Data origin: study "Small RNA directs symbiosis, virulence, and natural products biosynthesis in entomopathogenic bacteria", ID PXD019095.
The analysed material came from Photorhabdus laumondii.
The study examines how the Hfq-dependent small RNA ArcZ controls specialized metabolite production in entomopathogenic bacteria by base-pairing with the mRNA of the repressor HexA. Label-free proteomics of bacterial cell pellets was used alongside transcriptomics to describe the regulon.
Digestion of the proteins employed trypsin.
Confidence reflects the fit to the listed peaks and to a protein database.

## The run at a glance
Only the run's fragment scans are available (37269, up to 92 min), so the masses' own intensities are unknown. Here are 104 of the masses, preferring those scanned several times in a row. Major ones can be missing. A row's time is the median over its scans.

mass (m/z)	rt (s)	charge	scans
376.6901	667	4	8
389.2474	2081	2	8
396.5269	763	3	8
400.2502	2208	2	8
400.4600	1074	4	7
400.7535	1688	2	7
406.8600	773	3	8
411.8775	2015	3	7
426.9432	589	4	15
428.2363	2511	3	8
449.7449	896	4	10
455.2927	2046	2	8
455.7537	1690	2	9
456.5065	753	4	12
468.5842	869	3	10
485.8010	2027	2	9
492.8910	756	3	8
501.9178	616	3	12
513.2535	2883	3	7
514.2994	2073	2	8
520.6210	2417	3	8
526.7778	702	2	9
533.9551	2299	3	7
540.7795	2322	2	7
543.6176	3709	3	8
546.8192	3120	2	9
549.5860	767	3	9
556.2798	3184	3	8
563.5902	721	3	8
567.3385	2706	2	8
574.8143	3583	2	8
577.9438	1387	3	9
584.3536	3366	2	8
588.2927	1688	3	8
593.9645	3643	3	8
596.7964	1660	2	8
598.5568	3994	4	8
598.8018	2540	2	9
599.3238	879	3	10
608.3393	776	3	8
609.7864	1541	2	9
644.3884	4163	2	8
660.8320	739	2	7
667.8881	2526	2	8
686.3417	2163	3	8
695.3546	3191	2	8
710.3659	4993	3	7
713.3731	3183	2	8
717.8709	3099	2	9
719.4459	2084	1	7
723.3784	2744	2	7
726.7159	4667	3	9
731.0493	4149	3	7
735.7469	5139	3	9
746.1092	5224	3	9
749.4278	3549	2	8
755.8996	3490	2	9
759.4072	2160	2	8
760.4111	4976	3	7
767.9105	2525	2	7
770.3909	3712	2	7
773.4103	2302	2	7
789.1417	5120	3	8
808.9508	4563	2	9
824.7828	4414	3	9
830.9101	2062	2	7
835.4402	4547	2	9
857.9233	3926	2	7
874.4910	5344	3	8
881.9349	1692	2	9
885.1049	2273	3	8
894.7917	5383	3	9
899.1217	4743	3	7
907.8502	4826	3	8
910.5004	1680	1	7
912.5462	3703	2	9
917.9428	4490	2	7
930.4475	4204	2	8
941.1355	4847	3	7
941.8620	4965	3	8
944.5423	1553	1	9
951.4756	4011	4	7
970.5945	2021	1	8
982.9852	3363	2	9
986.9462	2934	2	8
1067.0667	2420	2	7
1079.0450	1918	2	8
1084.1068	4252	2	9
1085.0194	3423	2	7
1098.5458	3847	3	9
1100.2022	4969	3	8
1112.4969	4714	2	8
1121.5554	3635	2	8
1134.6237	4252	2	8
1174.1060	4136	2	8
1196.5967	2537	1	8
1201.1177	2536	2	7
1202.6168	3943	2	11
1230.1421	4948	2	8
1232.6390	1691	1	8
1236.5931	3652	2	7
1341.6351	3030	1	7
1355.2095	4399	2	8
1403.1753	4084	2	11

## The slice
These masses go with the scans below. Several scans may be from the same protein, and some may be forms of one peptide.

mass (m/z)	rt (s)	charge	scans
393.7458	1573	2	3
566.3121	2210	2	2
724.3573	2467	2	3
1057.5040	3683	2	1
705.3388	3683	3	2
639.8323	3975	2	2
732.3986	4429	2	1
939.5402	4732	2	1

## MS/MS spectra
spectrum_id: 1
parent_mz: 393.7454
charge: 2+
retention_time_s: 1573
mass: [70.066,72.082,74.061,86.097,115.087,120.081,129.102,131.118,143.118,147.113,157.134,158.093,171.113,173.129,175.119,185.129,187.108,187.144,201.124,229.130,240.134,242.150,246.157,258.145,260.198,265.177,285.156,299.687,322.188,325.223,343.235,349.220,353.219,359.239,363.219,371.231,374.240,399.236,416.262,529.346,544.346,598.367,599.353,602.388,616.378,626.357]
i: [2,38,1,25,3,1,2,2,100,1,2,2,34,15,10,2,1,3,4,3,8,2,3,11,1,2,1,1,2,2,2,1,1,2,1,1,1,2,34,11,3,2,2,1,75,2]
Putative IDs: {"AVSLGIAR": 0.99}
Assignments:
  175.119 y1
  246.157 y2
  359.239 y3
  416.262 y4
  529.346 y5
  265.177 y5++
  616.378 y6
  171.113 b2
  258.145 b3
  371.231 b4
  158.093 y1-NH3
  229.130 y2-NH3
  399.236 y4-NH3
  598.367 y6-H2O
  599.353 y6-NH3
  299.687 y6-H2O++
  349.220 y7-H2O++
  240.134 b3-H2O
  353.219 b4-H2O
  143.118 a2
  343.235 a4
  157.134 internal IA-CO
  173.129 internal SL-CO
  185.129 internal IA
  187.108 internal VS
  201.124 internal SL
  242.150 internal GIA
  72.082 imm(V)
  86.097 imm(L/I)

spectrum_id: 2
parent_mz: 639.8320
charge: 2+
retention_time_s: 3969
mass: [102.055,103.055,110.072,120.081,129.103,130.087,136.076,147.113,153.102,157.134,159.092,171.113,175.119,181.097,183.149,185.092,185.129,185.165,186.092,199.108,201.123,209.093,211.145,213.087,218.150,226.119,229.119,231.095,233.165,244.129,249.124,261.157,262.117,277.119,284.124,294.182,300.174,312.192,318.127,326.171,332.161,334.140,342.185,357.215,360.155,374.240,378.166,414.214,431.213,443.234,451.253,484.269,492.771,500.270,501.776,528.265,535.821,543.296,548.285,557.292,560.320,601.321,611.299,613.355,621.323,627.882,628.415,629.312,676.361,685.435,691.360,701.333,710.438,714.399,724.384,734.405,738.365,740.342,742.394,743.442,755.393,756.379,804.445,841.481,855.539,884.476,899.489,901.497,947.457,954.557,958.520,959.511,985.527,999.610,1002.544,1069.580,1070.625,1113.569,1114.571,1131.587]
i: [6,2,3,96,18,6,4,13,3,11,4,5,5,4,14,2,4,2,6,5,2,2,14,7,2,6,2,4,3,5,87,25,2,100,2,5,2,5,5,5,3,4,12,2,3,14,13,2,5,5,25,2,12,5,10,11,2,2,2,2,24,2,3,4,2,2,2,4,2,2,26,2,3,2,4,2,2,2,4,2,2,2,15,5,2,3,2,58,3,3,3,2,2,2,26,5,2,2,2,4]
Putative IDs: {"FETPLMWLNK": 0.99}
Assignments:
  147.113 y1
  261.157 y2
  374.240 y3
  560.320 y4
  691.360 y5
  804.445 y6
  901.497 y7
  451.253 y7++
  1002.544 y8
  501.776 y8++
  1131.587 y9
  277.119 b2
  378.166 b3
  129.103 y1-H2O
  130.087 y1-NH3
  244.129 y2-NH3
  357.215 y3-NH3
  543.296 y4-NH3
  884.476 y7-NH3
  985.527 y8-NH3
  492.771 y8-H2O++
  1113.569 y9-H2O
  557.292 y9-H2O++
  360.155 b3-H2O
  701.333 b6-H2O
  249.124 a2
  171.113 internal TP-CO
  181.097 internal TP-H2O
  183.149 internal PL-CO
  199.108 internal TP
  211.145 internal PL
  213.087 internal ET-H2O
  231.095 internal ET
  294.182 internal TPL-H2O
  300.174 internal WL
  312.192 internal TPL
  318.127 internal MW
  342.185 internal PLM
  414.214 internal WLN
  431.213 internal LMW
  443.234 internal TPLM
  528.265 internal PLMW
  755.393 internal PLMWLN
  102.055 imm(E)
  120.081 imm(F)
  159.092 imm(W)
  1114.571 y9-H2O 13C

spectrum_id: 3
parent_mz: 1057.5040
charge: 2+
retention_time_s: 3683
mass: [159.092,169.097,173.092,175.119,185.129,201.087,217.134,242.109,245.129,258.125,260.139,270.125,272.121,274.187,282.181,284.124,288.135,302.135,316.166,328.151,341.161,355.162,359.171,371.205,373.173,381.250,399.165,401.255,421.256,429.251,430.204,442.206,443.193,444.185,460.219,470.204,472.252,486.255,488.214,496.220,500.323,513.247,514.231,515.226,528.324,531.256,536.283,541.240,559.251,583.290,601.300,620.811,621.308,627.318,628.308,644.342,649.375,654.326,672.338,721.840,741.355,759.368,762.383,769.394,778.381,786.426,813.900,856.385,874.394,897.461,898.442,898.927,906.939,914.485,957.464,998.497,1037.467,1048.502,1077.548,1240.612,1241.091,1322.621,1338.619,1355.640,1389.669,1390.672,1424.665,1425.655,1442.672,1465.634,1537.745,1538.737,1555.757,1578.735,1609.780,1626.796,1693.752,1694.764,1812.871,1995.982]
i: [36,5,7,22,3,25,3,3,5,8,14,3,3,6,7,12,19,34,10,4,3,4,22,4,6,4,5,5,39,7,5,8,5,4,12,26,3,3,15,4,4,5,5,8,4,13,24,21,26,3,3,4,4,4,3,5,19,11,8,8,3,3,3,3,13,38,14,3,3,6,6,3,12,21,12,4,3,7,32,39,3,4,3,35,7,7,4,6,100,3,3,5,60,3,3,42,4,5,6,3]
Putative IDs: {"AETWALSDYYQHLDFVR": 0.99}
Assignments:
  175.119 y1
  274.187 y2
  421.256 y3
  536.283 y4
  786.426 y6
  914.485 y7
  1077.548 y8
  1240.612 y9
  620.811 y9++
  1355.640 y10
  1442.672 y11
  721.840 y11++
  1555.757 y12
  778.381 y12++
  1626.796 y13
  813.900 y13++
  1812.871 y14
  906.939 y14++
  957.464 y15++
  201.087 b2
  302.135 b3
  488.214 b4
  559.251 b5
  672.338 b6
  759.368 b7
  874.394 b8
  1037.467 b9
  1465.634 b12
  1578.735 b13
  1693.752 b14
  769.394 y6-NH3
  897.461 y7-NH3
  1338.619 y10-NH3
  1424.665 y11-H2O
  1425.655 y11-NH3
  1537.745 y12-H2O
  1538.737 y12-NH3
  1609.780 y13-NH3
  284.124 b3-H2O
  470.204 b4-H2O
  541.240 b5-H2O
  654.326 b6-H2O
  741.355 b7-H2O
  856.385 b8-H2O
  173.092 a2
  460.219 a4
  531.256 a5
  644.342 a6
  1048.502 precursor-H2O++
  185.129 internal AL
  258.125 internal WA
  260.139 internal TW-CO
  270.125 internal TW-H2O
  288.135 internal TW
  341.161 internal TWA-H2O
  359.171 internal TWA
  371.205 internal WAL
  472.252 internal TWAL
  513.247 internal HLDF
  159.092 imm(W)
  621.308 y9++ 13C
  1694.764 b14 13C

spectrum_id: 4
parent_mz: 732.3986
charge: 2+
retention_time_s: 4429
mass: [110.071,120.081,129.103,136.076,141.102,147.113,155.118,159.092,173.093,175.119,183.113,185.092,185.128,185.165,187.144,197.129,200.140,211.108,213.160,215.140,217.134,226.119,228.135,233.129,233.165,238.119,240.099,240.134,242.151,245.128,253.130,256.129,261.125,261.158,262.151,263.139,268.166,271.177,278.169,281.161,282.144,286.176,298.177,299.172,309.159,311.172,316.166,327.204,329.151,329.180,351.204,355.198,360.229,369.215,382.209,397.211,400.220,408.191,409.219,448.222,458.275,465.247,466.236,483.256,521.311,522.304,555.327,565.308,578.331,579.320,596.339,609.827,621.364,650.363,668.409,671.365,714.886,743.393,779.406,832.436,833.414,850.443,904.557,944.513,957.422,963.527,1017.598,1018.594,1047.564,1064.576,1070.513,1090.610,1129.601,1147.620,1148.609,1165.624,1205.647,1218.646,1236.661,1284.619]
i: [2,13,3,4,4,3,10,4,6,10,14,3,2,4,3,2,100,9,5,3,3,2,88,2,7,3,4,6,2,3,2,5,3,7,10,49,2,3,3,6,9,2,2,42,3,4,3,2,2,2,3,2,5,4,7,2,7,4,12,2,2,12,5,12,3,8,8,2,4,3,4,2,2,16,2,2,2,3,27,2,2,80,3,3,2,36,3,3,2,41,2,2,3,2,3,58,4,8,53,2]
Putative IDs: {"NLATTIAEQLFSR": 0.99}
Assignments:
  175.119 y1
  262.151 y2
  409.219 y3
  522.304 y4
  650.363 y5
  779.406 y6
  850.443 y7
  963.527 y8
  1064.576 y9
  1165.624 y10
  1236.661 y11
  228.135 b2
  299.172 b3
  400.220 b4
  245.128 y2-NH3
  832.436 y7-H2O
  833.414 y7-NH3
  1147.620 y10-H2O
  1218.646 y11-H2O
  609.827 y11-H2O++
  211.108 b2-NH3
  281.161 b3-H2O
  282.144 b3-NH3
  382.209 b4-H2O
  483.256 b5-H2O
  596.339 b6-H2O
  200.140 a2
  271.177 a3
  173.093 internal AT
  185.128 internal LA
  187.144 internal TI-CO
  197.129 internal TI-H2O
  215.140 internal TI
  233.165 internal LF-CO
  242.151 internal QL
  261.158 internal LF
  268.166 internal LAT-H2O
  286.176 internal LAT
  329.151 internal AEQ
  120.081 imm(F)
  1148.609 y10-H2O 13C

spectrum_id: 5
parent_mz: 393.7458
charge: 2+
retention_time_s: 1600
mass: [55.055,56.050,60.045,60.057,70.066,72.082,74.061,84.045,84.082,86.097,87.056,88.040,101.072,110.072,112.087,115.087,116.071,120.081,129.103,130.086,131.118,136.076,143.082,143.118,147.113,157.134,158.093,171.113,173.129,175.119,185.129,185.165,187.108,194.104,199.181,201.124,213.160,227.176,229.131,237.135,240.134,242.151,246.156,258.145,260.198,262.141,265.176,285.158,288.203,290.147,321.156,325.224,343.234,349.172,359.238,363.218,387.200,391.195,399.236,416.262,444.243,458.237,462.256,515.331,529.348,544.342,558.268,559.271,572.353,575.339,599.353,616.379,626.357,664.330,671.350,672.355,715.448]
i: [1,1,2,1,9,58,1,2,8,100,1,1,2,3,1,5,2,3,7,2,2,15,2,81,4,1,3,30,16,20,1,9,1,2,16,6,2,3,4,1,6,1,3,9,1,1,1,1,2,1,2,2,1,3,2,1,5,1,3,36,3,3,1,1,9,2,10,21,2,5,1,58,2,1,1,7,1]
The same precursor as scan 1 and at about the same time. Recurring here: that scan's b3, y1, y2, y3, y4, y5, y5++ and y6.
Putative IDs: {"AVSLGIAR": 0.99}
Assignments:
  175.119 y1
  246.156 y2
  359.238 y3
  416.262 y4
  529.348 y5
  265.176 y5++
  616.379 y6
  715.448 y7
  171.113 b2
  258.145 b3
  158.093 y1-NH3
  229.131 y2-NH3
  399.236 y4-NH3
  599.353 y6-NH3
  240.134 b3-H2O
  143.118 a2
  157.134 internal IA-CO
  173.129 internal SL-CO
  185.129 internal IA
  187.108 internal VS
  201.124 internal SL
  242.151 internal GIA
  60.045 imm(S)
  72.082 imm(V)
  86.097 imm(L/I)
  112.087 imm(R-NH3)

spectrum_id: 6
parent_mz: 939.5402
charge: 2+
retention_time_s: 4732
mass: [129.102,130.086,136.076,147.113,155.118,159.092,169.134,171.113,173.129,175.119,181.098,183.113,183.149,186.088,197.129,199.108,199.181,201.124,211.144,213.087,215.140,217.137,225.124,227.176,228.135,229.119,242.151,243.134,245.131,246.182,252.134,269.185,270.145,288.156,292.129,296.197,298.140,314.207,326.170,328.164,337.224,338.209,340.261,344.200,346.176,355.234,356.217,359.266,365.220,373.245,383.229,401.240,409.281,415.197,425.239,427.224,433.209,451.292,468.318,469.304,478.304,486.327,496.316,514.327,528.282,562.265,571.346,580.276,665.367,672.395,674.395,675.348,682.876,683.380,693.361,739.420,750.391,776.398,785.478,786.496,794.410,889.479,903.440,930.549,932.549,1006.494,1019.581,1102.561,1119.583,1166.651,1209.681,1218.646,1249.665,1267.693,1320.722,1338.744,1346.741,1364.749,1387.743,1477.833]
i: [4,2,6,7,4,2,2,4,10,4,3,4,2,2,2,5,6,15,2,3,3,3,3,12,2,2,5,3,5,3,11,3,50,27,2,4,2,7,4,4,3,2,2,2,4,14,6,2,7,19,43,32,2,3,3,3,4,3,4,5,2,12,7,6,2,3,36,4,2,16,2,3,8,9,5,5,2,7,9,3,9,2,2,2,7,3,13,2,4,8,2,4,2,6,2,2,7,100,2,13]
Putative IDs: {"LSSILPTFSFLTPDIVK": 0.99}
Assignments:
  147.113 y1
  246.182 y2
  359.266 y3
  571.346 y5
  672.395 y6
  785.478 y7
  932.549 y8
  1019.581 y9
  1166.651 y10
  1267.693 y11
  1364.749 y12
  682.876 y12++
  1477.833 y13
  739.420 y13++
  201.124 b2
  288.156 b3
  401.240 b4
  514.327 b5
  129.102 y1-H2O
  130.086 y1-NH3
  1346.741 y12-H2O
  183.113 b2-H2O
  270.145 b3-H2O
  383.229 b4-H2O
  496.316 b5-H2O
  173.129 a2
  373.245 a4
  486.327 a5
  171.113 internal PT-CO
  181.098 internal PT-H2O
  183.149 internal LP-CO
  197.129 internal LT-H2O
  199.108 internal PT
  199.181 internal IL-CO
  211.144 internal LP
  213.087 internal PD
  215.140 internal LT
  227.176 internal IL
  229.119 internal DI
  296.197 internal SIL-H2O
  314.207 internal SIL
  326.170 internal PDI
  328.164 internal PTF-H2O
  346.176 internal PTF
  425.239 internal PDIV
  427.224 internal LTPD
  433.209 internal PTFS
  580.276 internal PTFSF
  693.361 internal PTFSFL
  683.380 y12++ 13C

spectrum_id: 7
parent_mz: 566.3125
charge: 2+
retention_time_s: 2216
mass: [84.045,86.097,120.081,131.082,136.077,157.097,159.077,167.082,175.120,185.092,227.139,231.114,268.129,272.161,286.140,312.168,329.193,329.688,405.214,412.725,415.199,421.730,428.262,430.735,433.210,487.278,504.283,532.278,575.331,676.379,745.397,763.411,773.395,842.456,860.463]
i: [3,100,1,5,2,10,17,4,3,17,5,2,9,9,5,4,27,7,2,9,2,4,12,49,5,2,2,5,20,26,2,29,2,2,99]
Putative IDs: {"SAIPSTFVPGR": 0.99}
Assignments:
  175.120 y1
  329.193 y3
  428.262 y4
  575.331 y5
  676.379 y6
  763.411 y7
  860.463 y8
  430.735 y8++
  487.278 y9++
  159.077 b2
  272.161 b3
  312.168 y3-NH3
  329.688 y6-H2O++
  745.397 y7-H2O
  842.456 y8-H2O
  421.730 y8-H2O++
  131.082 a2
  157.097 internal PS-CO
  167.082 internal PS-H2O
  185.092 internal PS
  268.129 internal PST-H2O
  286.140 internal PST
  433.210 internal PSTF
  532.278 internal PSTFV
  86.097 imm(L/I)
  120.081 imm(F)

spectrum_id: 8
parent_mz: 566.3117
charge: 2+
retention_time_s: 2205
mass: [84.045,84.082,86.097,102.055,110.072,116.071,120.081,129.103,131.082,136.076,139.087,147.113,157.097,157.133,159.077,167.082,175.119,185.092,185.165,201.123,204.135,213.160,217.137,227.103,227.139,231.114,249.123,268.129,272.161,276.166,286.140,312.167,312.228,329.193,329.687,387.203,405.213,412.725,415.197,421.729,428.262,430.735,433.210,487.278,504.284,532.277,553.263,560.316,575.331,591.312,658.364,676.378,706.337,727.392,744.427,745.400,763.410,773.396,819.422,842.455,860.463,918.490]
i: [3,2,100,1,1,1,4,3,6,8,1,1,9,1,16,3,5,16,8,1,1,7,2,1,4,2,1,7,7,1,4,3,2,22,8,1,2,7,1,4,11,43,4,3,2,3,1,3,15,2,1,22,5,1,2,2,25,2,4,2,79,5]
The same precursor as scan 7 and at about the same time. The peaks in common include scan 7's y3, y4, y5, y6, y7, y8, y8++ and y9++.
Putative IDs: {"SAIPSTFVPGR": 0.99}
Assignments:
  175.119 y1
  329.193 y3
  428.262 y4
  575.331 y5
  676.378 y6
  763.410 y7
  860.463 y8
  430.735 y8++
  487.278 y9++
  159.077 b2
  272.161 b3
  312.167 y3-NH3
  658.364 y6-H2O
  329.687 y6-H2O++
  745.400 y7-H2O
  842.455 y8-H2O
  421.729 y8-H2O++
  131.082 a2
  157.097 internal PS-CO
  167.082 internal PS-H2O
  185.092 internal PS
  231.114 internal TF-H2O
  249.123 internal TF
  268.129 internal PST-H2O
  286.140 internal PST
  433.210 internal PSTF
  532.277 internal PSTFV
  86.097 imm(L/I)
  120.081 imm(F)

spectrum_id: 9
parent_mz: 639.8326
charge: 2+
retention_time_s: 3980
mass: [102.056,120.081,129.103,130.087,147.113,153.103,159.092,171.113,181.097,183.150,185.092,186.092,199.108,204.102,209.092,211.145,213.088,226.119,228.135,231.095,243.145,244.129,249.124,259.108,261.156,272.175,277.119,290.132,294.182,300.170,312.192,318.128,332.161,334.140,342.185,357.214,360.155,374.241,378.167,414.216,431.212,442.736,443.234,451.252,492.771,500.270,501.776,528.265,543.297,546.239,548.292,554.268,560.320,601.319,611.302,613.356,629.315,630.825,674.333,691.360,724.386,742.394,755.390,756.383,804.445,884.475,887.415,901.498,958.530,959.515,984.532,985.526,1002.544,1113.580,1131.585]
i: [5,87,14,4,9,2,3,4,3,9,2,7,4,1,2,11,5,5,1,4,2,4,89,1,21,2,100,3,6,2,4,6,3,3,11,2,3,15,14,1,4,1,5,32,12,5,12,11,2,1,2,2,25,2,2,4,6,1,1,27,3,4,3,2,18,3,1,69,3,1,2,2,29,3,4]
The same precursor as scan 2 and at about the same time. Recurring here: scan 2's y4, y5, y6, y7, y7++, y8, y8++ and y9.
Putative IDs: {"FETPLMWLNK": 0.99}
Assignments:
  147.113 y1
  261.156 y2
  374.241 y3
  560.320 y4
  691.360 y5
  804.445 y6
  901.498 y7
  451.252 y7++
  1002.544 y8
  501.776 y8++
  1131.585 y9
  277.119 b2
  378.167 b3
  129.103 y1-H2O
  130.087 y1-NH3
  243.145 y2-H2O
  244.129 y2-NH3
  357.214 y3-NH3
  543.297 y4-NH3
  674.333 y5-NH3
  884.475 y7-NH3
  442.736 y7-NH3++
  984.532 y8-H2O
  985.526 y8-NH3
  492.771 y8-H2O++
  1113.580 y9-H2O
  259.108 b2-H2O
  360.155 b3-H2O
  887.415 b7-H2O
  249.124 a2
  630.825 precursor-H2O++
  171.113 internal TP-CO
  181.097 internal TP-H2O
  183.150 internal PL-CO
  199.108 internal TP
  211.145 internal PL
  213.088 internal ET-H2O
  228.135 internal LN
  231.095 internal ET
  272.175 internal WL-CO
  290.132 internal MW-CO
  294.182 internal TPL-H2O
  300.170 internal WL
  312.192 internal TPL
  318.128 internal MW
  342.185 internal PLM
  414.216 internal WLN
  431.212 internal LMW
  443.234 internal TPLM
  528.265 internal PLMW
  755.390 internal PLMWLN
  102.056 imm(E)
  120.081 imm(F)
  159.092 imm(W)
  756.383 internal PLMWLN 13C

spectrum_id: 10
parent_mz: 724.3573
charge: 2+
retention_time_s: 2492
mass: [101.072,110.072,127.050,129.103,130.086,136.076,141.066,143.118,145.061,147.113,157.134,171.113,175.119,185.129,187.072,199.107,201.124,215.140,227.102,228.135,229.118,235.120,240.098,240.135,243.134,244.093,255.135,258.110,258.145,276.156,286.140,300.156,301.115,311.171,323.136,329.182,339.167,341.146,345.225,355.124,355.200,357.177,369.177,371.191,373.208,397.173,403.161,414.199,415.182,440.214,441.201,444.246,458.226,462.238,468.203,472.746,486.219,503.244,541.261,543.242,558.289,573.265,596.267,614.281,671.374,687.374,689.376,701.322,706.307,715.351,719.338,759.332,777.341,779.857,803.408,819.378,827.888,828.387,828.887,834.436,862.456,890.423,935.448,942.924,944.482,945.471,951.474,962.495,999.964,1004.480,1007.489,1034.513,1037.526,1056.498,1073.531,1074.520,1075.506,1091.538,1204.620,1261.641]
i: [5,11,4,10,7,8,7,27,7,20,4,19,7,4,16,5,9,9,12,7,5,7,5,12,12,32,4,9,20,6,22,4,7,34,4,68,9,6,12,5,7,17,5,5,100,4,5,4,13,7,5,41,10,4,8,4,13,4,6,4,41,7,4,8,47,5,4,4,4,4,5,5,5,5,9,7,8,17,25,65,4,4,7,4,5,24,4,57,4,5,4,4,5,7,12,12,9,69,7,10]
Putative IDs: {"AN[Deamidated]GLEQYLNAPEK": 0.98}
Assignments:
  147.113 y1
  276.156 y2
  373.208 y3
  444.246 y4
  558.289 y5
  671.374 y6
  834.436 y7
  962.495 y8
  1091.538 y9
  1204.620 y10
  1261.641 y11
  187.072 b2
  244.093 b3
  357.177 b4
  486.219 b5
  614.281 b6
  777.341 b7
  890.423 b8
  1075.506 b10
  129.103 y1-H2O
  130.086 y1-NH3
  258.145 y2-H2O
  355.200 y3-H2O
  541.261 y5-NH3
  944.482 y8-H2O
  945.471 y8-NH3
  472.746 y8-H2O++
  1073.531 y9-H2O
  1074.520 y9-NH3
  339.167 b4-H2O
  596.267 b6-H2O
  759.332 b7-H2O
  329.182 a4
  458.226 a5
  715.351 precursor-H2O++
  143.118 internal GL-CO
  171.113 internal GL
  199.107 internal PE-CO
  215.140 internal LE-CO
  227.102 internal PE
  228.135 internal LN
  240.098 internal EQ-H2O
  243.134 internal LE
  258.110 internal EQ
  286.140 internal N[Deamidated]GL
  300.156 internal GLE
  371.191 internal LEQ
  415.182 internal N[Deamidated]GLE
  462.238 internal YLNA
  101.072 imm(Q)
  136.076 imm(Y)

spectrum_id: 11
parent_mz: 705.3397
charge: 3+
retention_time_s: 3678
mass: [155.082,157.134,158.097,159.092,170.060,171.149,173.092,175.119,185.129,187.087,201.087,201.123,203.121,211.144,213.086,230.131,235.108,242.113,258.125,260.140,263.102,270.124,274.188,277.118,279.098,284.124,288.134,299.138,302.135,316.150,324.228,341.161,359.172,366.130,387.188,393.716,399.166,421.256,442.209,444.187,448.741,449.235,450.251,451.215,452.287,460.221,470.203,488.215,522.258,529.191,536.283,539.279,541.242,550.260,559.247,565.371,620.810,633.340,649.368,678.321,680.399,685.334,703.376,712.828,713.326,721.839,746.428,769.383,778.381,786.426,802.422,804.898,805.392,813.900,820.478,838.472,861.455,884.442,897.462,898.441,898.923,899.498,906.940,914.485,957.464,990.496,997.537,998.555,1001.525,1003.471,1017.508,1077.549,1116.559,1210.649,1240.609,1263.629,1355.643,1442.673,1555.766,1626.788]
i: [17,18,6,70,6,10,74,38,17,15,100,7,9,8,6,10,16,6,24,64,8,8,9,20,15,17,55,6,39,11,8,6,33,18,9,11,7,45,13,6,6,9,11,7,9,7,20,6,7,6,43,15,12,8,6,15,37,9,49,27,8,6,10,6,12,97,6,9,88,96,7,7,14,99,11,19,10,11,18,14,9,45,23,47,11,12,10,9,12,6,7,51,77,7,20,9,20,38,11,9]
The same neutral mass as scan 3, in a different charge state and at about the same time. Recurring here: that scan's y11, y11++, y12, y12++, y13, y13++, y14++ and y15++.
Putative IDs: {"AETWALSDYYQHLDFVR": 0.99}
Assignments:
  175.119 y1
  274.188 y2
  421.256 y3
  536.283 y4
  649.368 y5
  786.426 y6
  393.716 y6++
  914.485 y7
  1077.549 y8
  539.279 y8++
  1240.609 y9
  620.810 y9++
  1355.643 y10
  678.321 y10++
  1442.673 y11
  721.839 y11++
  1555.766 y12
  778.381 y12++
  1626.788 y13
  813.900 y13++
  906.940 y14++
  957.464 y15++
  201.087 b2
  302.135 b3
  488.215 b4
  559.247 b5
  897.462 y7-NH3
  448.741 y7-H2O++
  449.235 y7-NH3++
  712.828 y11-H2O++
  713.326 y11-NH3++
  804.898 y13-H2O++
  805.392 y13-NH3++
  284.124 b3-H2O
  470.203 b4-H2O
  541.242 b5-H2O
  173.092 a2
  460.221 a4
  157.134 internal AL-CO
  185.129 internal AL
  201.123 internal LS
  230.131 internal WA-CO
  235.108 internal DF-CO
  258.125 internal WA
  260.140 internal TW-CO
  263.102 internal DF
  270.124 internal TW-H2O
  279.098 internal DY
  288.134 internal TW
  316.150 internal LSD
  341.161 internal TWA-H2O
  359.172 internal TWA
  366.130 internal SDY
  387.188 internal ALSD
  529.191 internal SDYY
  159.092 imm(W)

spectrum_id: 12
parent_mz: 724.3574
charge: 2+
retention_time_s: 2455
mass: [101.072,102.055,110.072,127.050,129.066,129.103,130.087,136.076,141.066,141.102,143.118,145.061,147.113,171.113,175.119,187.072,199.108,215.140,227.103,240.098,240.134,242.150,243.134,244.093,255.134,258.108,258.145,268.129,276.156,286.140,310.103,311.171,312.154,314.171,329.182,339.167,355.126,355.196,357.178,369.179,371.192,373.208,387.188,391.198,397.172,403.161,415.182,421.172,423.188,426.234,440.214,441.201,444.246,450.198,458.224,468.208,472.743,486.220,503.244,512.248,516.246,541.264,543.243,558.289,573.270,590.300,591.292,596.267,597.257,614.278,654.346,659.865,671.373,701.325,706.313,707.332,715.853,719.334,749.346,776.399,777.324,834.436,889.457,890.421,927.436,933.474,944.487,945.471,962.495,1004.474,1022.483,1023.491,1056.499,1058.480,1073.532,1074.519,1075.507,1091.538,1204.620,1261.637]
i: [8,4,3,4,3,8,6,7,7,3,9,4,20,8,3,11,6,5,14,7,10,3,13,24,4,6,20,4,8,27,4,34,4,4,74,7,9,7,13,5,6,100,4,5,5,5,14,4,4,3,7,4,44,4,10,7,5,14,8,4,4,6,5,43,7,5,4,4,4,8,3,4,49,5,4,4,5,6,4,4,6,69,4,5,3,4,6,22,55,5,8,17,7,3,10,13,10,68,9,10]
Same precursor as scan 10. The peaks in common include scan 10's y4, y5, y6, y7, y8, y9, y10 and y11.
Putative IDs: {"AN[Deamidated]GLEQYLNAPEK": 0.98}
Assignments:
  147.113 y1
  276.156 y2
  373.208 y3
  444.246 y4
  558.289 y5
  671.373 y6
  834.436 y7
  962.495 y8
  1091.538 y9
  1204.620 y10
  1261.637 y11
  187.072 b2
  244.093 b3
  357.178 b4
  486.220 b5
  614.278 b6
  890.421 b8
  1004.474 b9
  1075.507 b10
  129.103 y1-H2O
  130.087 y1-NH3
  258.145 y2-H2O
  355.196 y3-H2O
  426.234 y4-H2O
  541.264 y5-NH3
  654.346 y6-NH3
  944.487 y8-H2O
  945.471 y8-NH3
  472.743 y8-H2O++
  1073.532 y9-H2O
  1074.519 y9-NH3
  339.167 b4-H2O
  468.208 b5-H2O
  596.267 b6-H2O
  597.257 b6-NH3
  1058.480 b10-NH3
  329.182 a4
  458.224 a5
  143.118 internal GL-CO
  171.113 internal GL
  199.108 internal PE-CO
  215.140 internal LE-CO
  227.103 internal PE
  240.098 internal EQ-H2O
  243.134 internal LE
  258.108 internal EQ
  286.140 internal N[Deamidated]GL
  371.192 internal LEQ
  391.198 internal YLN
  403.161 internal EQY-H2O
  415.182 internal N[Deamidated]GLE
  421.172 internal EQY
  101.072 imm(Q)
  102.055 imm(E)
  136.076 imm(Y)

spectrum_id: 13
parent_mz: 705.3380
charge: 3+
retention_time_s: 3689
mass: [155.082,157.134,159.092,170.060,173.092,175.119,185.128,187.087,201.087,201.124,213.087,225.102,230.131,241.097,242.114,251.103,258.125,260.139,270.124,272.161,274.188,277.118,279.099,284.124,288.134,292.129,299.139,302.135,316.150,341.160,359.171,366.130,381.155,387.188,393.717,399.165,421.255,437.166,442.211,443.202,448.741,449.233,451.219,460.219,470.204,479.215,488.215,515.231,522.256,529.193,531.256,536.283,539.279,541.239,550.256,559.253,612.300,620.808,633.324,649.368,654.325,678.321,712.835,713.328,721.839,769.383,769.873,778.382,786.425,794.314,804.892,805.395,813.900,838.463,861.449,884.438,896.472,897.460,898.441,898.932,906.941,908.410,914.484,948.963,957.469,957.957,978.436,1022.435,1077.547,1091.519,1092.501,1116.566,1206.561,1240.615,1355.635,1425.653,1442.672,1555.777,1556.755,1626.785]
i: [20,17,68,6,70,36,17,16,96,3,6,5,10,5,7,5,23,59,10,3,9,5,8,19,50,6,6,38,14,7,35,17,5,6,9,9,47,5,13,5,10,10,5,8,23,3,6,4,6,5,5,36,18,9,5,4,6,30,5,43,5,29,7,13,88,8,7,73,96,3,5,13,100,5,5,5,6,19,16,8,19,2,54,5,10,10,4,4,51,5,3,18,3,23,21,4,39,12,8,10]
The same neutral mass as scan 3, at another charge and at about the same time. Recurring here: that scan's y10, y11, y11++, y12++, y13, y13++, y14++ and y15++.
Putative IDs: {"AETWALSDYYQHLDFVR": 0.99}
Assignments:
  175.119 y1
  274.188 y2
  421.255 y3
  536.283 y4
  649.368 y5
  786.425 y6
  393.717 y6++
  914.484 y7
  1077.547 y8
  539.279 y8++
  1240.615 y9
  620.808 y9++
  1355.635 y10
  678.321 y10++
  1442.672 y11
  721.839 y11++
  778.382 y12++
  1626.785 y13
  813.900 y13++
  906.941 y14++
  957.469 y15++
  201.087 b2
  302.135 b3
  488.215 b4
  559.253 b5
  896.472 y7-H2O
  897.460 y7-NH3
  448.741 y7-H2O++
  449.233 y7-NH3++
  612.300 y9-NH3++
  1425.653 y11-NH3
  712.835 y11-H2O++
  713.328 y11-NH3++
  769.873 y12-NH3++
  804.892 y13-H2O++
  284.124 b3-H2O
  470.204 b4-H2O
  541.239 b5-H2O
  654.325 b6-H2O
  173.092 a2
  460.219 a4
  531.256 a5
  157.134 internal AL-CO
  185.128 internal AL
  201.124 internal LS
  230.131 internal WA-CO
  251.103 internal DY-CO
  258.125 internal WA
  260.139 internal TW-CO
  270.124 internal TW-H2O
  272.161 internal ALS
  279.099 internal DY
  288.134 internal TW
  292.129 internal YQ
  316.150 internal LSD
  341.160 internal TWA-H2O
  359.171 internal TWA
  366.130 internal SDY
  387.188 internal ALSD
  479.215 internal LSDY
  529.193 internal SDYY
  159.092 imm(W)
  957.957 y15++ 13C

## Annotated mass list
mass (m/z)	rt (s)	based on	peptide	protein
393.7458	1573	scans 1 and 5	AVSLGIAR	queC
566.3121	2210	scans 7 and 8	SAIPSTFVPGR	queC
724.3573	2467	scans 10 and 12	AN[Deamidated]GLEQYLNAPEK	queC
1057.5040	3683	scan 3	AETWALSDYYQHLDFVR	queC
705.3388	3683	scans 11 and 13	AETWALSDYYQHLDFVR	queC
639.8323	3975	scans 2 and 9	FETPLMWLNK	queC
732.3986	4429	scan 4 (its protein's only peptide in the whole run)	NLATTIAEQLFSR	Cupin domain-containing protein (A0A6L9JJ82) (rests on one peptide)
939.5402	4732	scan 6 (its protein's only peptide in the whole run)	LSSILPTFSFLTPDIVK	AsmA2 domain-containing protein (A0A6L9JPW2) (rests on one peptide)

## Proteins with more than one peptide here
- Scans 1, 2, 3, 5, 7, 8, 9, 10, 11, 12 and 13: 5 peptides of 7-cyano-7-deazaguanine synthase (queC, Q7N0M0). These scans cover residues 90-100, 146-153, 157-183 and 208-220 of its 232 residues.